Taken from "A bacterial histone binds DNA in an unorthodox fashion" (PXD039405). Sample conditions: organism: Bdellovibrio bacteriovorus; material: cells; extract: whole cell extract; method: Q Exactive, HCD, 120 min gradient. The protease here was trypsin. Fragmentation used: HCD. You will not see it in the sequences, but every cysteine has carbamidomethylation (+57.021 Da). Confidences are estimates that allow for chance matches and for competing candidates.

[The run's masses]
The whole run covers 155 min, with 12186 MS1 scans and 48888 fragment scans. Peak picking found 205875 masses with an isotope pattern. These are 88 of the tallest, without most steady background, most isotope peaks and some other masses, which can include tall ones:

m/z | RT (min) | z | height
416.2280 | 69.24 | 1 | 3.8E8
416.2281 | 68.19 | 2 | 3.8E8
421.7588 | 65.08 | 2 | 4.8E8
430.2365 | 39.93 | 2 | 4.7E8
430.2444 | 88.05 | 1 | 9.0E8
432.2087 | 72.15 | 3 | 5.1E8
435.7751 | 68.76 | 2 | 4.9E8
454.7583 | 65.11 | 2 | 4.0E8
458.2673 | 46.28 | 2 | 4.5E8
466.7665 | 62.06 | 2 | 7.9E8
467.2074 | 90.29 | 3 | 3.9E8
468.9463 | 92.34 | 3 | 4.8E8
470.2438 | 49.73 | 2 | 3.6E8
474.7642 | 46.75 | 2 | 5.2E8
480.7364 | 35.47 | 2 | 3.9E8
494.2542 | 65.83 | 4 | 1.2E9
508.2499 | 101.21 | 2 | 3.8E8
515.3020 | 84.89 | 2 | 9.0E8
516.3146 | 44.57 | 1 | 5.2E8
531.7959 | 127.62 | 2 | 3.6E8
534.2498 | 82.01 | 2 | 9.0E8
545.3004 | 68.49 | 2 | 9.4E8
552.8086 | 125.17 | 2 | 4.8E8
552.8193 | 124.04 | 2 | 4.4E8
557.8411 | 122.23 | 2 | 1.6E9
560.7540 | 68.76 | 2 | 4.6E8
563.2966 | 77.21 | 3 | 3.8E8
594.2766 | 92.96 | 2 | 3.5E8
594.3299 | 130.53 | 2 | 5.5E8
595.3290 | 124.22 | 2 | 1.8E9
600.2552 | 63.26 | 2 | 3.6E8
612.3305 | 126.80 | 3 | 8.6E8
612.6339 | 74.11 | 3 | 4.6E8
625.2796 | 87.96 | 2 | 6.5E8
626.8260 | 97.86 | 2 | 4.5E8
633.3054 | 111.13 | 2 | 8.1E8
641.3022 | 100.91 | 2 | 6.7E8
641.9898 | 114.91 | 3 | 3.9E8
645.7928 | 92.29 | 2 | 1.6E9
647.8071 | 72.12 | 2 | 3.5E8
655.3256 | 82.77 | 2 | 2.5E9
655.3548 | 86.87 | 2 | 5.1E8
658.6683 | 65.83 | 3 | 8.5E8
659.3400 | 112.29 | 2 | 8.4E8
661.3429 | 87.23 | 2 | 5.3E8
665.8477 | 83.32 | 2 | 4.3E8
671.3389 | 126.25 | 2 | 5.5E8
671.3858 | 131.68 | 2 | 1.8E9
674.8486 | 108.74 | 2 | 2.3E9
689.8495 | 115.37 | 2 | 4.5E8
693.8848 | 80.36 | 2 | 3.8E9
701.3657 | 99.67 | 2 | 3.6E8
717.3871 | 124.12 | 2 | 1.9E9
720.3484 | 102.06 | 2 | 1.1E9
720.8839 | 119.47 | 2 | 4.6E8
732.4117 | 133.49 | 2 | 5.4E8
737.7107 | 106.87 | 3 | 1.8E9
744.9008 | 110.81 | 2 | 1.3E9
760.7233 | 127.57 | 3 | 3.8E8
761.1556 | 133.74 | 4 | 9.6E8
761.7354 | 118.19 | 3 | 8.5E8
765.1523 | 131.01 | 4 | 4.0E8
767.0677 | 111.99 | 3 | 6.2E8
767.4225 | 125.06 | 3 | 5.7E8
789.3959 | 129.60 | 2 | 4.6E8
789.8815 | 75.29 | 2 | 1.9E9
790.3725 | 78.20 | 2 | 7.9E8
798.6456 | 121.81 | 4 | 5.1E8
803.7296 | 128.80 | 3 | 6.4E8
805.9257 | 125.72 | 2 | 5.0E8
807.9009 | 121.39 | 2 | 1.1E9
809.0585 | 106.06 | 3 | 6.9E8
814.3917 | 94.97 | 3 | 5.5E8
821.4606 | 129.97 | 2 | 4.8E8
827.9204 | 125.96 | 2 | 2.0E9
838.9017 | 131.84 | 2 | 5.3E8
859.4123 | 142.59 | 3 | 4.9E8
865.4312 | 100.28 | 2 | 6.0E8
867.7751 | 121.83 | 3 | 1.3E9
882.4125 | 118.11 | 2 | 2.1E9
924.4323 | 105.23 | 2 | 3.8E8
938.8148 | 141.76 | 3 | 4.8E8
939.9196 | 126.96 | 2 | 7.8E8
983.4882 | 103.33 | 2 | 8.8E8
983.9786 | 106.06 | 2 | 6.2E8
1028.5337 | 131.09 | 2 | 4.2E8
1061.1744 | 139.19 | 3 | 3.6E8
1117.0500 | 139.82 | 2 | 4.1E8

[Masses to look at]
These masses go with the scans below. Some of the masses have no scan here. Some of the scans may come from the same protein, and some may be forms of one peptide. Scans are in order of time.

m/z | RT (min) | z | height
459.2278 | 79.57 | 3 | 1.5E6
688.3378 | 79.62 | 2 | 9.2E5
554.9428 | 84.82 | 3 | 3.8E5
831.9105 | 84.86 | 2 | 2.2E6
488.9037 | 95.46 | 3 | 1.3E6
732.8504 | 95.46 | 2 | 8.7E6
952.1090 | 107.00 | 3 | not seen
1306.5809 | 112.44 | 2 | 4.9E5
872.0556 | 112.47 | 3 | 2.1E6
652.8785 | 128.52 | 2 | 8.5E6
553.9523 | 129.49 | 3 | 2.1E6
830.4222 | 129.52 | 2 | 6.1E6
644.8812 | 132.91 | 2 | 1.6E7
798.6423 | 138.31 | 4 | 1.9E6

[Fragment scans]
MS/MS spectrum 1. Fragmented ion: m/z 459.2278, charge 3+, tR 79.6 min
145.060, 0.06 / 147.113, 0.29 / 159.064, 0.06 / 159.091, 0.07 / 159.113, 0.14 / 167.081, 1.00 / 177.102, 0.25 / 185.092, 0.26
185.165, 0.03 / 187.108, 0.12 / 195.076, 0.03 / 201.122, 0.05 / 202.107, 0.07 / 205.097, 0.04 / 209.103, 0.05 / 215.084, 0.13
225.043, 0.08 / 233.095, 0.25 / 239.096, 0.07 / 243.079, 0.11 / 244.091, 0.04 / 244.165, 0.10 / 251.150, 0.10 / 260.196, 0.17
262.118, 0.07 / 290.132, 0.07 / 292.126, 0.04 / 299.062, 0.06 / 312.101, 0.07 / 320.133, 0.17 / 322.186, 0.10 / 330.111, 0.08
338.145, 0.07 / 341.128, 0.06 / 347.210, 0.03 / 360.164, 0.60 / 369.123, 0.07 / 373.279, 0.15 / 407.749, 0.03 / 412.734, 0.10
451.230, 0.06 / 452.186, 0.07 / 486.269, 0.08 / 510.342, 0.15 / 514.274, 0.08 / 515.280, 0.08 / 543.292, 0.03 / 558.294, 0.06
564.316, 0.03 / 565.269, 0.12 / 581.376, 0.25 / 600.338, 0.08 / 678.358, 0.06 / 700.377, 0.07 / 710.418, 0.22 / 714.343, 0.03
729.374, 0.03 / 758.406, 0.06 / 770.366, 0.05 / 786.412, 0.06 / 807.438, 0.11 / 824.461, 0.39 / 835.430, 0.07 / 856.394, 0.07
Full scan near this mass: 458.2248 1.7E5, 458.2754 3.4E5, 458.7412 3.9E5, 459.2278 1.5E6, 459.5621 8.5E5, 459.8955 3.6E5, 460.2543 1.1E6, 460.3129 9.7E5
Shortlist:
1. EMSGFNEAHLLK [99%]
Annotated peaks: 147.113 -> y1, 233.095 -> a2, 243.079 -> b2-H2O, 260.196 -> y2, 320.133 -> int EAH-H2O, 322.186 -> int AHL, 330.111 -> b3-H2O, 338.145 -> int EAH, 373.279 -> y3, 412.734 -> y7 2+, 451.230 -> int EAHL, 452.186 -> int NEAH, 486.269 -> y8 2+, 510.342 -> y4, 558.294 -> y10 2+, 581.376 -> y5, 710.418 -> y6, 807.438 -> y7-NH3, 824.461 -> y7

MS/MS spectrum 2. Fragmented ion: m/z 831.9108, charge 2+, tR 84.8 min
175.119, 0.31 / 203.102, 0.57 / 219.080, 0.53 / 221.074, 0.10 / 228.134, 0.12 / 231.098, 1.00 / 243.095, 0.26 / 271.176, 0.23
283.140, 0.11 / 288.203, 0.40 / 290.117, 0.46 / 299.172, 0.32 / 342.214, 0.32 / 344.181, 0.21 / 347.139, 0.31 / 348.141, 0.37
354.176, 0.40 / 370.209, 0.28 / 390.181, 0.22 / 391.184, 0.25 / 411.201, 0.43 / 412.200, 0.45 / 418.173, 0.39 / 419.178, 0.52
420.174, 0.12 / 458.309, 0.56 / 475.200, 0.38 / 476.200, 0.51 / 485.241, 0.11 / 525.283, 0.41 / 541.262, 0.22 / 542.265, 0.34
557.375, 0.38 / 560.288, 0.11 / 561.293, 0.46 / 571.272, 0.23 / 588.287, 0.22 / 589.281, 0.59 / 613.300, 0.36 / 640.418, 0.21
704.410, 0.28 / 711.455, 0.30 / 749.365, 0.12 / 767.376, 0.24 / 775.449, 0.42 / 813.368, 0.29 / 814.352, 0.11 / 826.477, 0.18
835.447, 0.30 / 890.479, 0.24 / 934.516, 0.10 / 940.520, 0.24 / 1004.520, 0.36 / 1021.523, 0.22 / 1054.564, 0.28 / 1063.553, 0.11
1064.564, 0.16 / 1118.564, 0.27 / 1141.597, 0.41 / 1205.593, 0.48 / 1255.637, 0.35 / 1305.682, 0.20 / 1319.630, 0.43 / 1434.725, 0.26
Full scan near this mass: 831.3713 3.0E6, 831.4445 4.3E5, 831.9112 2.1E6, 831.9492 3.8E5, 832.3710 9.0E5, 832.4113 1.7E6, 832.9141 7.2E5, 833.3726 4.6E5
Shortlist:
1. TELNSNNDAM[Oxidation]VGILR [99%]
Annotated peaks: 175.119 -> y1, 203.102 -> a2, 231.098 -> b2, 271.176 -> y2-NH3, 288.203 -> y2, 344.181 -> b3, 458.309 -> y4, 557.375 -> y5, 640.418 -> y6-CH4SO, 704.410 -> y6, 711.455 -> y7-CH4SO, 775.449 -> y7, 826.477 -> y8-CH4SO, 890.479 -> y8, 940.520 -> y9-CH4SO, 1004.520 -> y9, 1054.564 -> y10-CH4SO, 1118.564 -> y10, 1141.597 -> y11-CH4SO, 1205.593 -> y11, 1255.637 -> y12-CH4SO, 1319.630 -> y12

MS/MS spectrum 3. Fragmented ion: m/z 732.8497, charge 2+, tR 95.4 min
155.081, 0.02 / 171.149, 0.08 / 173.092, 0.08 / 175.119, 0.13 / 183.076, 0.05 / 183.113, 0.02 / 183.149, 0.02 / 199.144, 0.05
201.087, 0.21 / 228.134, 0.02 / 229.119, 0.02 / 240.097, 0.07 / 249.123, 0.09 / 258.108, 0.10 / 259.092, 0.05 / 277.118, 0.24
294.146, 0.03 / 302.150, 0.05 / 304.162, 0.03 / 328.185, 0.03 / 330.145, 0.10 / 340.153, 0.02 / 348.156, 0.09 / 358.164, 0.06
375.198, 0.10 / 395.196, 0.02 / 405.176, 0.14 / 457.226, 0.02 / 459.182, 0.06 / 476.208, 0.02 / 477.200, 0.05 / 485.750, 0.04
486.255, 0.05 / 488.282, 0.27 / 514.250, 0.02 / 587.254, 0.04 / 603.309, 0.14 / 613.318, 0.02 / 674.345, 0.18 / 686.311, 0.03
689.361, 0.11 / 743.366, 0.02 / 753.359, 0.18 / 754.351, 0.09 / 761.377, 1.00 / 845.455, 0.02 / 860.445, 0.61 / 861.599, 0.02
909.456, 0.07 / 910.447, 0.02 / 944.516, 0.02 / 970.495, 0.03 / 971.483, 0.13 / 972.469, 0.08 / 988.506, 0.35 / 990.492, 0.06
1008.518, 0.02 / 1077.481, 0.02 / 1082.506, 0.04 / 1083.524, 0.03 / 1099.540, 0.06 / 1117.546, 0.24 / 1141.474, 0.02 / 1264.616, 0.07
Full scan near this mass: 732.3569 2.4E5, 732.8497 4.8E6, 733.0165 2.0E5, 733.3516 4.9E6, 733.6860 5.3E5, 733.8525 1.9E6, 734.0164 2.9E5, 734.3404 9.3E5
Shortlist:
1. EAFEQVSADIAER [99%]
Annotated peaks: 173.092 -> a2, 175.119 -> y1, 183.076 -> b2-H2O, 201.087 -> b2, 228.134 -> int QV, 229.119 -> int DI, 240.097 -> int EQ-H2O, 249.123 -> int FE-CO, 258.108 -> int EQ, 277.118 -> int FE, 304.162 -> y2, 330.145 -> b3-H2O, 348.156 -> b3, 375.198 -> y3, 405.176 -> int FEQ, 459.182 -> b4-H2O, 477.200 -> b4, 485.750 -> y9-H2O 2+, 486.255 -> y9-H2O 2+ M+1, 488.282 -> y4, 603.309 -> y5, 674.345 -> y6, 686.311 -> b6-H2O, 743.366 -> y7-H2O, 761.377 -> y7, 860.445 -> y8, 970.495 -> y9-H2O, 971.483 -> y9-NH3, 988.506 -> y9, 1099.540 -> y10-H2O, 1117.546 -> y10, 1264.616 -> y11

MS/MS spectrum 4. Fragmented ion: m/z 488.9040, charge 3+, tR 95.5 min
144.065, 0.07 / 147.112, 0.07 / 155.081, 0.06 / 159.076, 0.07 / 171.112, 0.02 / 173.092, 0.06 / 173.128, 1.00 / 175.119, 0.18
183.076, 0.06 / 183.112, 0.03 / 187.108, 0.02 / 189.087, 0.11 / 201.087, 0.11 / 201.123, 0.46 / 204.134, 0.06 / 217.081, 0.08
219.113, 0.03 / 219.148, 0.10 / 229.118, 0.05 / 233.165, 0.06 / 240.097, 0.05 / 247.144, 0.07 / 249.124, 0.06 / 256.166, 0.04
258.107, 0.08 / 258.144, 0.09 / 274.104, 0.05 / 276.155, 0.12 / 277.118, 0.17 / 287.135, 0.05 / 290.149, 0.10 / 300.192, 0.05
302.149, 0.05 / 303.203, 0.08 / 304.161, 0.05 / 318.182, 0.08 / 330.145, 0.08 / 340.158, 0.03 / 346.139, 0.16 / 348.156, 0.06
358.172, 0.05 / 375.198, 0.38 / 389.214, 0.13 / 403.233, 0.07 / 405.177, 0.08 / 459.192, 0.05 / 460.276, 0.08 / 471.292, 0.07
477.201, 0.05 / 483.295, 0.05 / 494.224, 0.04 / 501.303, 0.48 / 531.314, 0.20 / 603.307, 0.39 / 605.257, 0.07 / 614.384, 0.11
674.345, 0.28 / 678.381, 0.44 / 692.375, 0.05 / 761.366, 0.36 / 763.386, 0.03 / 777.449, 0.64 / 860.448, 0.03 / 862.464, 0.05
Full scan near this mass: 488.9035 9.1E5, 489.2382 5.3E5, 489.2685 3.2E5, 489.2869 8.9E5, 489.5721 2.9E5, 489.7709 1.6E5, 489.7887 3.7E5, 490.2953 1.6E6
The same neutral mass as scan 3, at another charge and at about the same time. The peaks in common include scan 3's b3, b4, y1, y2, y3, y5, y6 and y8.
Shortlist:
1. EAFEQVSADIAER [99%]
Annotated peaks: 173.092 -> a2, 175.119 -> y1, 183.076 -> b2-H2O, 201.087 -> b2, 258.144 -> int VSA, 274.104 -> int SAD, 287.135 -> y2-NH3, 304.161 -> y2, 330.145 -> b3-H2O, 348.156 -> b3, 358.172 -> y3-NH3, 375.198 -> y3, 405.177 -> int FEQ, 459.192 -> b4-H2O, 477.201 -> b4, 603.307 -> y5, 605.257 -> b5, 674.345 -> y6, 860.448 -> y8

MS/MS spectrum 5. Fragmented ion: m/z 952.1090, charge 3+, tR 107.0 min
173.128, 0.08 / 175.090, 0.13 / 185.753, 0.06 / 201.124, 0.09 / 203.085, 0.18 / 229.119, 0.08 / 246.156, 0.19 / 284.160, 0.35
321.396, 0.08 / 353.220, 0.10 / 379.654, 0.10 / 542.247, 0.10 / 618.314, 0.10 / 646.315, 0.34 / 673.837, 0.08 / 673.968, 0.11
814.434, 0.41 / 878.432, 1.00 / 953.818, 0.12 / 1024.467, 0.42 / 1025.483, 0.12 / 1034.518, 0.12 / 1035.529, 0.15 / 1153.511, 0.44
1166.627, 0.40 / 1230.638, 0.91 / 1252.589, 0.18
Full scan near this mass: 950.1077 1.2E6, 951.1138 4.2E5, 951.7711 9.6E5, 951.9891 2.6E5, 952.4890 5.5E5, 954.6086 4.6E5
Shortlist:
1. IKFEPN[Deamidated]AEVADGGCIVETNYGEVDAR [55%]
Annotated peaks: 246.156 -> y2, 646.315 -> y6, 1024.467 -> y9, 1153.511 -> y10, 1252.589 -> y11

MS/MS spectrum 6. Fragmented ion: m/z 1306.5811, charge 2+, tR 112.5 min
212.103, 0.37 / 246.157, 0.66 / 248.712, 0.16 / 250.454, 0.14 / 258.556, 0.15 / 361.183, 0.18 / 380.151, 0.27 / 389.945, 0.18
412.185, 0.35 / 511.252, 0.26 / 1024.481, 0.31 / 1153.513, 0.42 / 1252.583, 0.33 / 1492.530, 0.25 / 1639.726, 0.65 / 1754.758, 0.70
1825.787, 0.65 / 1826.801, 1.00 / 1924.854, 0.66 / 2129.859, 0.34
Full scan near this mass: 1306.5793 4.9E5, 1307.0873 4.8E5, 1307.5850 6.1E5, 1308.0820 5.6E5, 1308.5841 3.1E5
Shortlist:
1. FEPNAEVADGGCIVETNYGEVDAR [90%]
Annotated peaks: 212.103 -> int PN, 246.157 -> y2, 361.183 -> y3, 412.185 -> int EPNA, 511.252 -> int PNAEV, 1024.481 -> y9, 1153.513 -> y10, 1252.583 -> y11, 1639.726 -> y15, 1754.758 -> y16, 1825.787 -> y17, 1826.801 -> y17 M+1, 1924.854 -> y18

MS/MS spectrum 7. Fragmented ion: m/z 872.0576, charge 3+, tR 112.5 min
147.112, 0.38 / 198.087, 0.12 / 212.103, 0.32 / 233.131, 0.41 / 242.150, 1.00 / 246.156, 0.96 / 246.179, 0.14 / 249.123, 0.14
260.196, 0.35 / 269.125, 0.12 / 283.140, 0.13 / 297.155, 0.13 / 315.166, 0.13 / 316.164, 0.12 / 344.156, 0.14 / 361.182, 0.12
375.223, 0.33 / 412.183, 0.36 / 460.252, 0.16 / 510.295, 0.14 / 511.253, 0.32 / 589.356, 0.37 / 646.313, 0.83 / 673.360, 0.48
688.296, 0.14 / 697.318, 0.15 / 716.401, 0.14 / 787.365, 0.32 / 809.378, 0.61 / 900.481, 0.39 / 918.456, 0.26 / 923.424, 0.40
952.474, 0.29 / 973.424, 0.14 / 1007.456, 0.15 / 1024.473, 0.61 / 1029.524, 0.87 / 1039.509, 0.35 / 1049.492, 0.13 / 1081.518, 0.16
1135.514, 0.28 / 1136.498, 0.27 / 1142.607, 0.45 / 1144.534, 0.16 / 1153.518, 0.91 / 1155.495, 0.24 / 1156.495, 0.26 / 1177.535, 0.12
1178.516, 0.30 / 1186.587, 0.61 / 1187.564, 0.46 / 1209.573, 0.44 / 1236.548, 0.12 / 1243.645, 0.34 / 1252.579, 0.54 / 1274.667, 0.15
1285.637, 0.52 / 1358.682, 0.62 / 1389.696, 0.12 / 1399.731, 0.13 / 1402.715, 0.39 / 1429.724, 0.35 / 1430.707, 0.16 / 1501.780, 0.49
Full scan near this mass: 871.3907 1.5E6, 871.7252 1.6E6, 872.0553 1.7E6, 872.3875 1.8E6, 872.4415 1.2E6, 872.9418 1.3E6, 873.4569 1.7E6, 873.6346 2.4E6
Shortlist:
1. FEPNAEVADGGCIVETNYGEVDAR with an M+2 precursor [99%]
Annotated peaks: 246.156 -> y2, 249.123 -> a2, 283.140 -> int PNA, 344.156 -> y3-NH3, 361.182 -> y3, 412.183 -> int EPNA, 460.252 -> y4, 511.253 -> int PNAEV, 646.313 -> y6, 688.296 -> b6, 787.365 -> b7, 809.378 -> y7, 923.424 -> y8, 973.424 -> b9, 1007.456 -> y9-NH3, 1024.473 -> y9, 1135.514 -> y10-H2O, 1136.498 -> y10-NH3, 1153.518 -> y10, 1252.579 -> y11

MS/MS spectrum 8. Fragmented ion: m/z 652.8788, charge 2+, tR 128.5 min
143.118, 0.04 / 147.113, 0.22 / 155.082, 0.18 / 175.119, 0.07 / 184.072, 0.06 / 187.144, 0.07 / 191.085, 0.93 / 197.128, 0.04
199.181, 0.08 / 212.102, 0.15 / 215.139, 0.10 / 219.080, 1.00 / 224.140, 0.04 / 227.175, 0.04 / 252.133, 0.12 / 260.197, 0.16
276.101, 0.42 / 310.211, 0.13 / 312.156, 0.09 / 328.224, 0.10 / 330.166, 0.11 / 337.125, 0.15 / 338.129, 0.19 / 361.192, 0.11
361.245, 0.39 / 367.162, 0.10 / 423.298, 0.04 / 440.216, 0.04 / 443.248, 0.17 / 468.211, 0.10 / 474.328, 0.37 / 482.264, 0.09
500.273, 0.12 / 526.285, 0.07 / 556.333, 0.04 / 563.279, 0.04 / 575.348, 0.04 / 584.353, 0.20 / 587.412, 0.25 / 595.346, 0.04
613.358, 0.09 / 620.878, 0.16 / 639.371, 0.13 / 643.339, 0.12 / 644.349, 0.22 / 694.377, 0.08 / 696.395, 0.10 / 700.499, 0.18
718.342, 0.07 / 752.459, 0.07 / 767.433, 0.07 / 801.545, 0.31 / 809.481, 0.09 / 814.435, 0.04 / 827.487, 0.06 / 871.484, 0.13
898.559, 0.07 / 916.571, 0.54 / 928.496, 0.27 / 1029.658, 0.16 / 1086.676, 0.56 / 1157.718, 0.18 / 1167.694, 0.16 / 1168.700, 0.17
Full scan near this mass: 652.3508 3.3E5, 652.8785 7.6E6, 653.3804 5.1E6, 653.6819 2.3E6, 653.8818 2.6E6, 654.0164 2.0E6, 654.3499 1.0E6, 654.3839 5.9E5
Shortlist:
1. M[Oxidation]AGLDTLLLTIK [99%]
Annotated peaks: 147.113 -> y1, 155.082 -> b2-CH4SO, 187.144 -> int TL-CO, 191.085 -> a2, 197.128 -> int TL-H2O, 199.181 -> int LL-CO, 212.102 -> b3-CH4SO, 215.139 -> int TL, 219.080 -> b2, 227.175 -> int LL, 260.197 -> y2, 276.101 -> b3, 310.211 -> int TLL-H2O, 312.156 -> int LDT-H2O, 328.224 -> int TLL, 330.166 -> int LDT, 361.245 -> y3, 440.216 -> b5-CH4SO, 443.248 -> int LDTL, 474.328 -> y4, 587.412 -> y5, 620.878 -> parent-CH4SO 2+, 700.499 -> y6, 718.342 -> b7, 767.433 -> b8-CH4SO, 801.545 -> y7, 898.559 -> y8-H2O, 916.571 -> y8, 1029.658 -> y9, 1086.676 -> y10, 1157.718 -> y11

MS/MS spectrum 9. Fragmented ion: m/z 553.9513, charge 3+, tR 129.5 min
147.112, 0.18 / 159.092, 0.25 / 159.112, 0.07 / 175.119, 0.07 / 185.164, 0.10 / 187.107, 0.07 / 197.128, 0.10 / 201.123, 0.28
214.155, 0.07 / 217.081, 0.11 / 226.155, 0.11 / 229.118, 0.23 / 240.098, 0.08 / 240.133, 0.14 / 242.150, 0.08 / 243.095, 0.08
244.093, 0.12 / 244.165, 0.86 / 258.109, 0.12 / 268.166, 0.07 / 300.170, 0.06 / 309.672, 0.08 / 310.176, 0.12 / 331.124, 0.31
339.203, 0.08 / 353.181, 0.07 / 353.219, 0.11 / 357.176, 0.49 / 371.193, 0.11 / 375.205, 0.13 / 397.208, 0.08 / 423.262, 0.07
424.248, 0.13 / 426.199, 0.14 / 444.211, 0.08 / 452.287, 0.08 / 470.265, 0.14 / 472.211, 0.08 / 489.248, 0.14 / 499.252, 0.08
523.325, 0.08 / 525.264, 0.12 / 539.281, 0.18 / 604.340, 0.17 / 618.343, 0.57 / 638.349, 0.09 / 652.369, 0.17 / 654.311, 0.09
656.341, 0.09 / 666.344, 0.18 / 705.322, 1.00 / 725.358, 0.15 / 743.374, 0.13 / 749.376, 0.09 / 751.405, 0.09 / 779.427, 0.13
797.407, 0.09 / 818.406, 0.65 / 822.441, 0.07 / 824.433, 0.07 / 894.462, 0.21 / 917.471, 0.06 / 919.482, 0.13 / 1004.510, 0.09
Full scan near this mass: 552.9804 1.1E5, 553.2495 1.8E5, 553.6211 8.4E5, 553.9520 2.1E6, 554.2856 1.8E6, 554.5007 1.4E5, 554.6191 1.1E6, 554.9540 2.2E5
Shortlist:
1. VEQLWSVLSENMPK [99%]
Annotated peaks: 147.112 -> y1, 159.092 -> W immonium, 159.112 -> int SV-CO, 187.107 -> int SV, 201.123 -> a2, 214.155 -> int QL-CO, 217.081 -> int SE, 226.155 -> y2-H2O, 229.118 -> b2, 240.098 -> int EQ-H2O, 242.150 -> int QL, 244.093 -> int EN, 244.165 -> y2, 258.109 -> int EQ, 300.170 -> int LW, 331.124 -> int SEN, 353.181 -> int EQL-H2O, 357.176 -> b3, 371.193 -> int EQL, 375.205 -> y3, 444.211 -> int LSEN, 470.265 -> b4, 489.248 -> y4, 656.341 -> b5, 705.322 -> y6, 725.358 -> b6-H2O, 743.374 -> b6, 818.406 -> y7, 824.433 -> b7-H2O, 917.471 -> y8, 1004.510 -> y9
Probably mixed in: VPAALAELDLDQLYK, charge 3, m/z 553.64; its peaks: 197.128 -> b2, 268.166 -> b3, 310.176 -> y2, 339.203 -> b4, 423.262 -> y3, 452.287 -> b5, 523.325 -> b6, 652.369 -> b7, 666.344 -> y5, 779.427 -> y6

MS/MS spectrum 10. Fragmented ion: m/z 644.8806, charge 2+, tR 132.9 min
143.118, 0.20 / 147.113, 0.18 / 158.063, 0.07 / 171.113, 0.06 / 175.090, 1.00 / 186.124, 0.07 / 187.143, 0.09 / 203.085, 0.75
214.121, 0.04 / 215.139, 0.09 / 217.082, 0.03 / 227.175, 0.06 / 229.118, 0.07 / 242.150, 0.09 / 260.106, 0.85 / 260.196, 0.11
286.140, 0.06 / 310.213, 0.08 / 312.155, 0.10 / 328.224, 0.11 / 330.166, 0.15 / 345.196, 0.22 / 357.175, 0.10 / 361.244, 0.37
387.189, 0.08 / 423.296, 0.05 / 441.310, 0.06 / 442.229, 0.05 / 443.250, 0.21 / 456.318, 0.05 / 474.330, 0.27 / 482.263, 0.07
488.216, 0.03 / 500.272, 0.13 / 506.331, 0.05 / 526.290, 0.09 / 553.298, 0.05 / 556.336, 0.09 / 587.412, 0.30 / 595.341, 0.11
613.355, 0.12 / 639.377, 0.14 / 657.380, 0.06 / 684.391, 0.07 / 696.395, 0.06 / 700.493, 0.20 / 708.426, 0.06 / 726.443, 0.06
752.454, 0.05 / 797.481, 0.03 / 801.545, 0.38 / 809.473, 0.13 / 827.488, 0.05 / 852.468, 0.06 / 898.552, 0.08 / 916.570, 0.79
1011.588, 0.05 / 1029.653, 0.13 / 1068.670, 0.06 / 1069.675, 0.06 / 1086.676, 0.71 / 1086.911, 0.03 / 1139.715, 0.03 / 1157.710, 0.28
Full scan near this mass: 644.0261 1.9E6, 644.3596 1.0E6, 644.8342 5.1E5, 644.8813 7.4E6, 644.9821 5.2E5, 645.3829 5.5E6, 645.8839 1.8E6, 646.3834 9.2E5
Against scan 8, this peptide measures about 16.00 Da lighter. Shared peaks include scan 8's y4, y5, y6, y7, y8, y9, y10 and y11. Shifted by that mass: that scan's b2 to 203.085, b3 to 260.106.
Shortlist:
1. MAGLDTLLLTIK [99%]
Annotated peaks: 143.118 -> int GL-CO, 147.113 -> y1, 171.113 -> int GL, 175.090 -> a2, 187.143 -> int TL-CO, 203.085 -> b2, 215.139 -> int TL, 217.082 -> int DT, 227.175 -> int LL, 229.118 -> int LD, 242.150 -> int AGL, 260.106 -> b3, 260.196 -> y2, 286.140 -> int GLD, 310.213 -> int TLL-H2O, 312.155 -> int LDT-H2O, 328.224 -> int TLL, 330.166 -> int LDT, 357.175 -> int AGLD, 361.244 -> y3, 387.189 -> int GLDT, 441.310 -> int TLLL, 443.250 -> int LDTL, 456.318 -> y4-H2O, 474.330 -> y4, 488.216 -> b5, 506.331 -> y9-H2O 2+, 587.412 -> y5, 700.493 -> y6, 801.545 -> y7, 898.552 -> y8-H2O, 916.570 -> y8, 1029.653 -> y9, 1068.670 -> y10-H2O, 1069.675 -> y10-H2O M+1, 1086.676 -> y10, 1157.710 -> y11

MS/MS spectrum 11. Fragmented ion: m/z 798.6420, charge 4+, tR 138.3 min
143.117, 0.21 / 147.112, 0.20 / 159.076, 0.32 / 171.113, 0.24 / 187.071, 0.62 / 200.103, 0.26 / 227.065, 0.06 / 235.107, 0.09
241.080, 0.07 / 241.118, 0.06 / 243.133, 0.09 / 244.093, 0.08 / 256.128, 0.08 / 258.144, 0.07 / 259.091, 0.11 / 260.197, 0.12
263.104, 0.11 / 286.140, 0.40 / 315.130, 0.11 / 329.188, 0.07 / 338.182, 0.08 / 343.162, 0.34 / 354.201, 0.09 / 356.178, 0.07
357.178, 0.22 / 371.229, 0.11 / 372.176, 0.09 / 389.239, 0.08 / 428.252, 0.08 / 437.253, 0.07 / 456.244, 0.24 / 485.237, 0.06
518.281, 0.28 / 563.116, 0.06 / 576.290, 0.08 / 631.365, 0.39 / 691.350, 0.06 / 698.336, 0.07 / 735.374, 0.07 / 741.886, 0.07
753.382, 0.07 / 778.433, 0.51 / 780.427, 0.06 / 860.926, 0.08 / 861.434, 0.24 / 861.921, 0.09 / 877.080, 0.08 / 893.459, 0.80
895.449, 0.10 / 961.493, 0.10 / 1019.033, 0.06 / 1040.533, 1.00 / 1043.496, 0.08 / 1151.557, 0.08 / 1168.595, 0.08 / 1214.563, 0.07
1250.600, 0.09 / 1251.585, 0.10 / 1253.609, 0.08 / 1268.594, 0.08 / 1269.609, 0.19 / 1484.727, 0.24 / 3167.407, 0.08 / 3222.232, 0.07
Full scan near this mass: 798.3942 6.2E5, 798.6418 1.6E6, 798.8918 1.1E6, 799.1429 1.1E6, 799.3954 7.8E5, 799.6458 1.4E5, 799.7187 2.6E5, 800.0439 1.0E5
Shortlist:
1. DAVGLAQDEEEITVHVSQTQFDFLEELK with an M+1 precursor [99%]
Annotated peaks: 143.117 -> int AV-CO, 147.112 -> y1, 159.076 -> a2, 171.113 -> int AV, 187.071 -> b2, 200.103 -> int AQ, 235.107 -> int FD-CO, 241.080 -> int EE-H2O, 243.133 -> int EI, 244.093 -> int QD, 258.144 -> a3, 259.091 -> int EE, 260.197 -> y2, 263.104 -> int FD, 286.140 -> b3, 315.130 -> int AQD, 338.182 -> int TVH, 343.162 -> b4, 371.229 -> y3-H2O, 372.176 -> int EEI, 389.239 -> y3, 428.252 -> a5, 437.253 -> int TVHV, 456.244 -> b5, 518.281 -> y4, 576.290 -> y9-NH3 2+, 631.365 -> y5, 778.433 -> y6, 860.926 -> y14 2+, 861.434 -> y14 2+ M+1, 893.459 -> y7, 1040.533 -> y8, 1151.557 -> y9-NH3, 1168.595 -> y9, 1268.594 -> y21 2+, 1484.727 -> y12

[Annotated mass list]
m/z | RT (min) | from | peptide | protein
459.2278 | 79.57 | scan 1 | EMSGFNEAHLLK | fliH
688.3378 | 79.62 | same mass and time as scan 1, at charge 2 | EMSGFNEAHLLK | fliH
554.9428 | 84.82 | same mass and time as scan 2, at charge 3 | TELNSNNDAM[Oxidation]VGILR | fliH
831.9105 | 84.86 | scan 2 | TELNSNNDAM[Oxidation]VGILR | fliH
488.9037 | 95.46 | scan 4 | EAFEQVSADIAER | fliH
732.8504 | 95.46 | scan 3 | EAFEQVSADIAER | fliH
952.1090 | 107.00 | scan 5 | IKFEPN[Deamidated]AEVADGGCIVETNYGEVDAR (uncertain) | fliH, if the peptide is right
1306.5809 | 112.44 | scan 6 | FEPNAEVADGGCIVETNYGEVDAR | fliH
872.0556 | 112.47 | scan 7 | FEPNAEVADGGCIVETNYGEVDAR with an M+2 precursor | fliH
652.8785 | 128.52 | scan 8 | M[Oxidation]AGLDTLLLTIK | fliH
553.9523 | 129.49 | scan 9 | VEQLWSVLSENMPK | fliH
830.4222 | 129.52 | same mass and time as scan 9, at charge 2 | VEQLWSVLSENMPK | fliH
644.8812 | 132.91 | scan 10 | MAGLDTLLLTIK | fliH
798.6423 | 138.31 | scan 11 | DAVGLAQDEEEITVHVSQTQFDFLEELK with an M+1 precursor | fliH

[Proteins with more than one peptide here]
- Scans 1, 2, 3, 4, 6, 7, 8, 9, 10 and 11: 7 peptides of Flagellar assembly protein FliH (fliH, Q6MHY2). These scans cover residues 104-128, 133-144, 156-198, 213-236 and 241-254 of its 261 residues. Scan 5 may belong here too.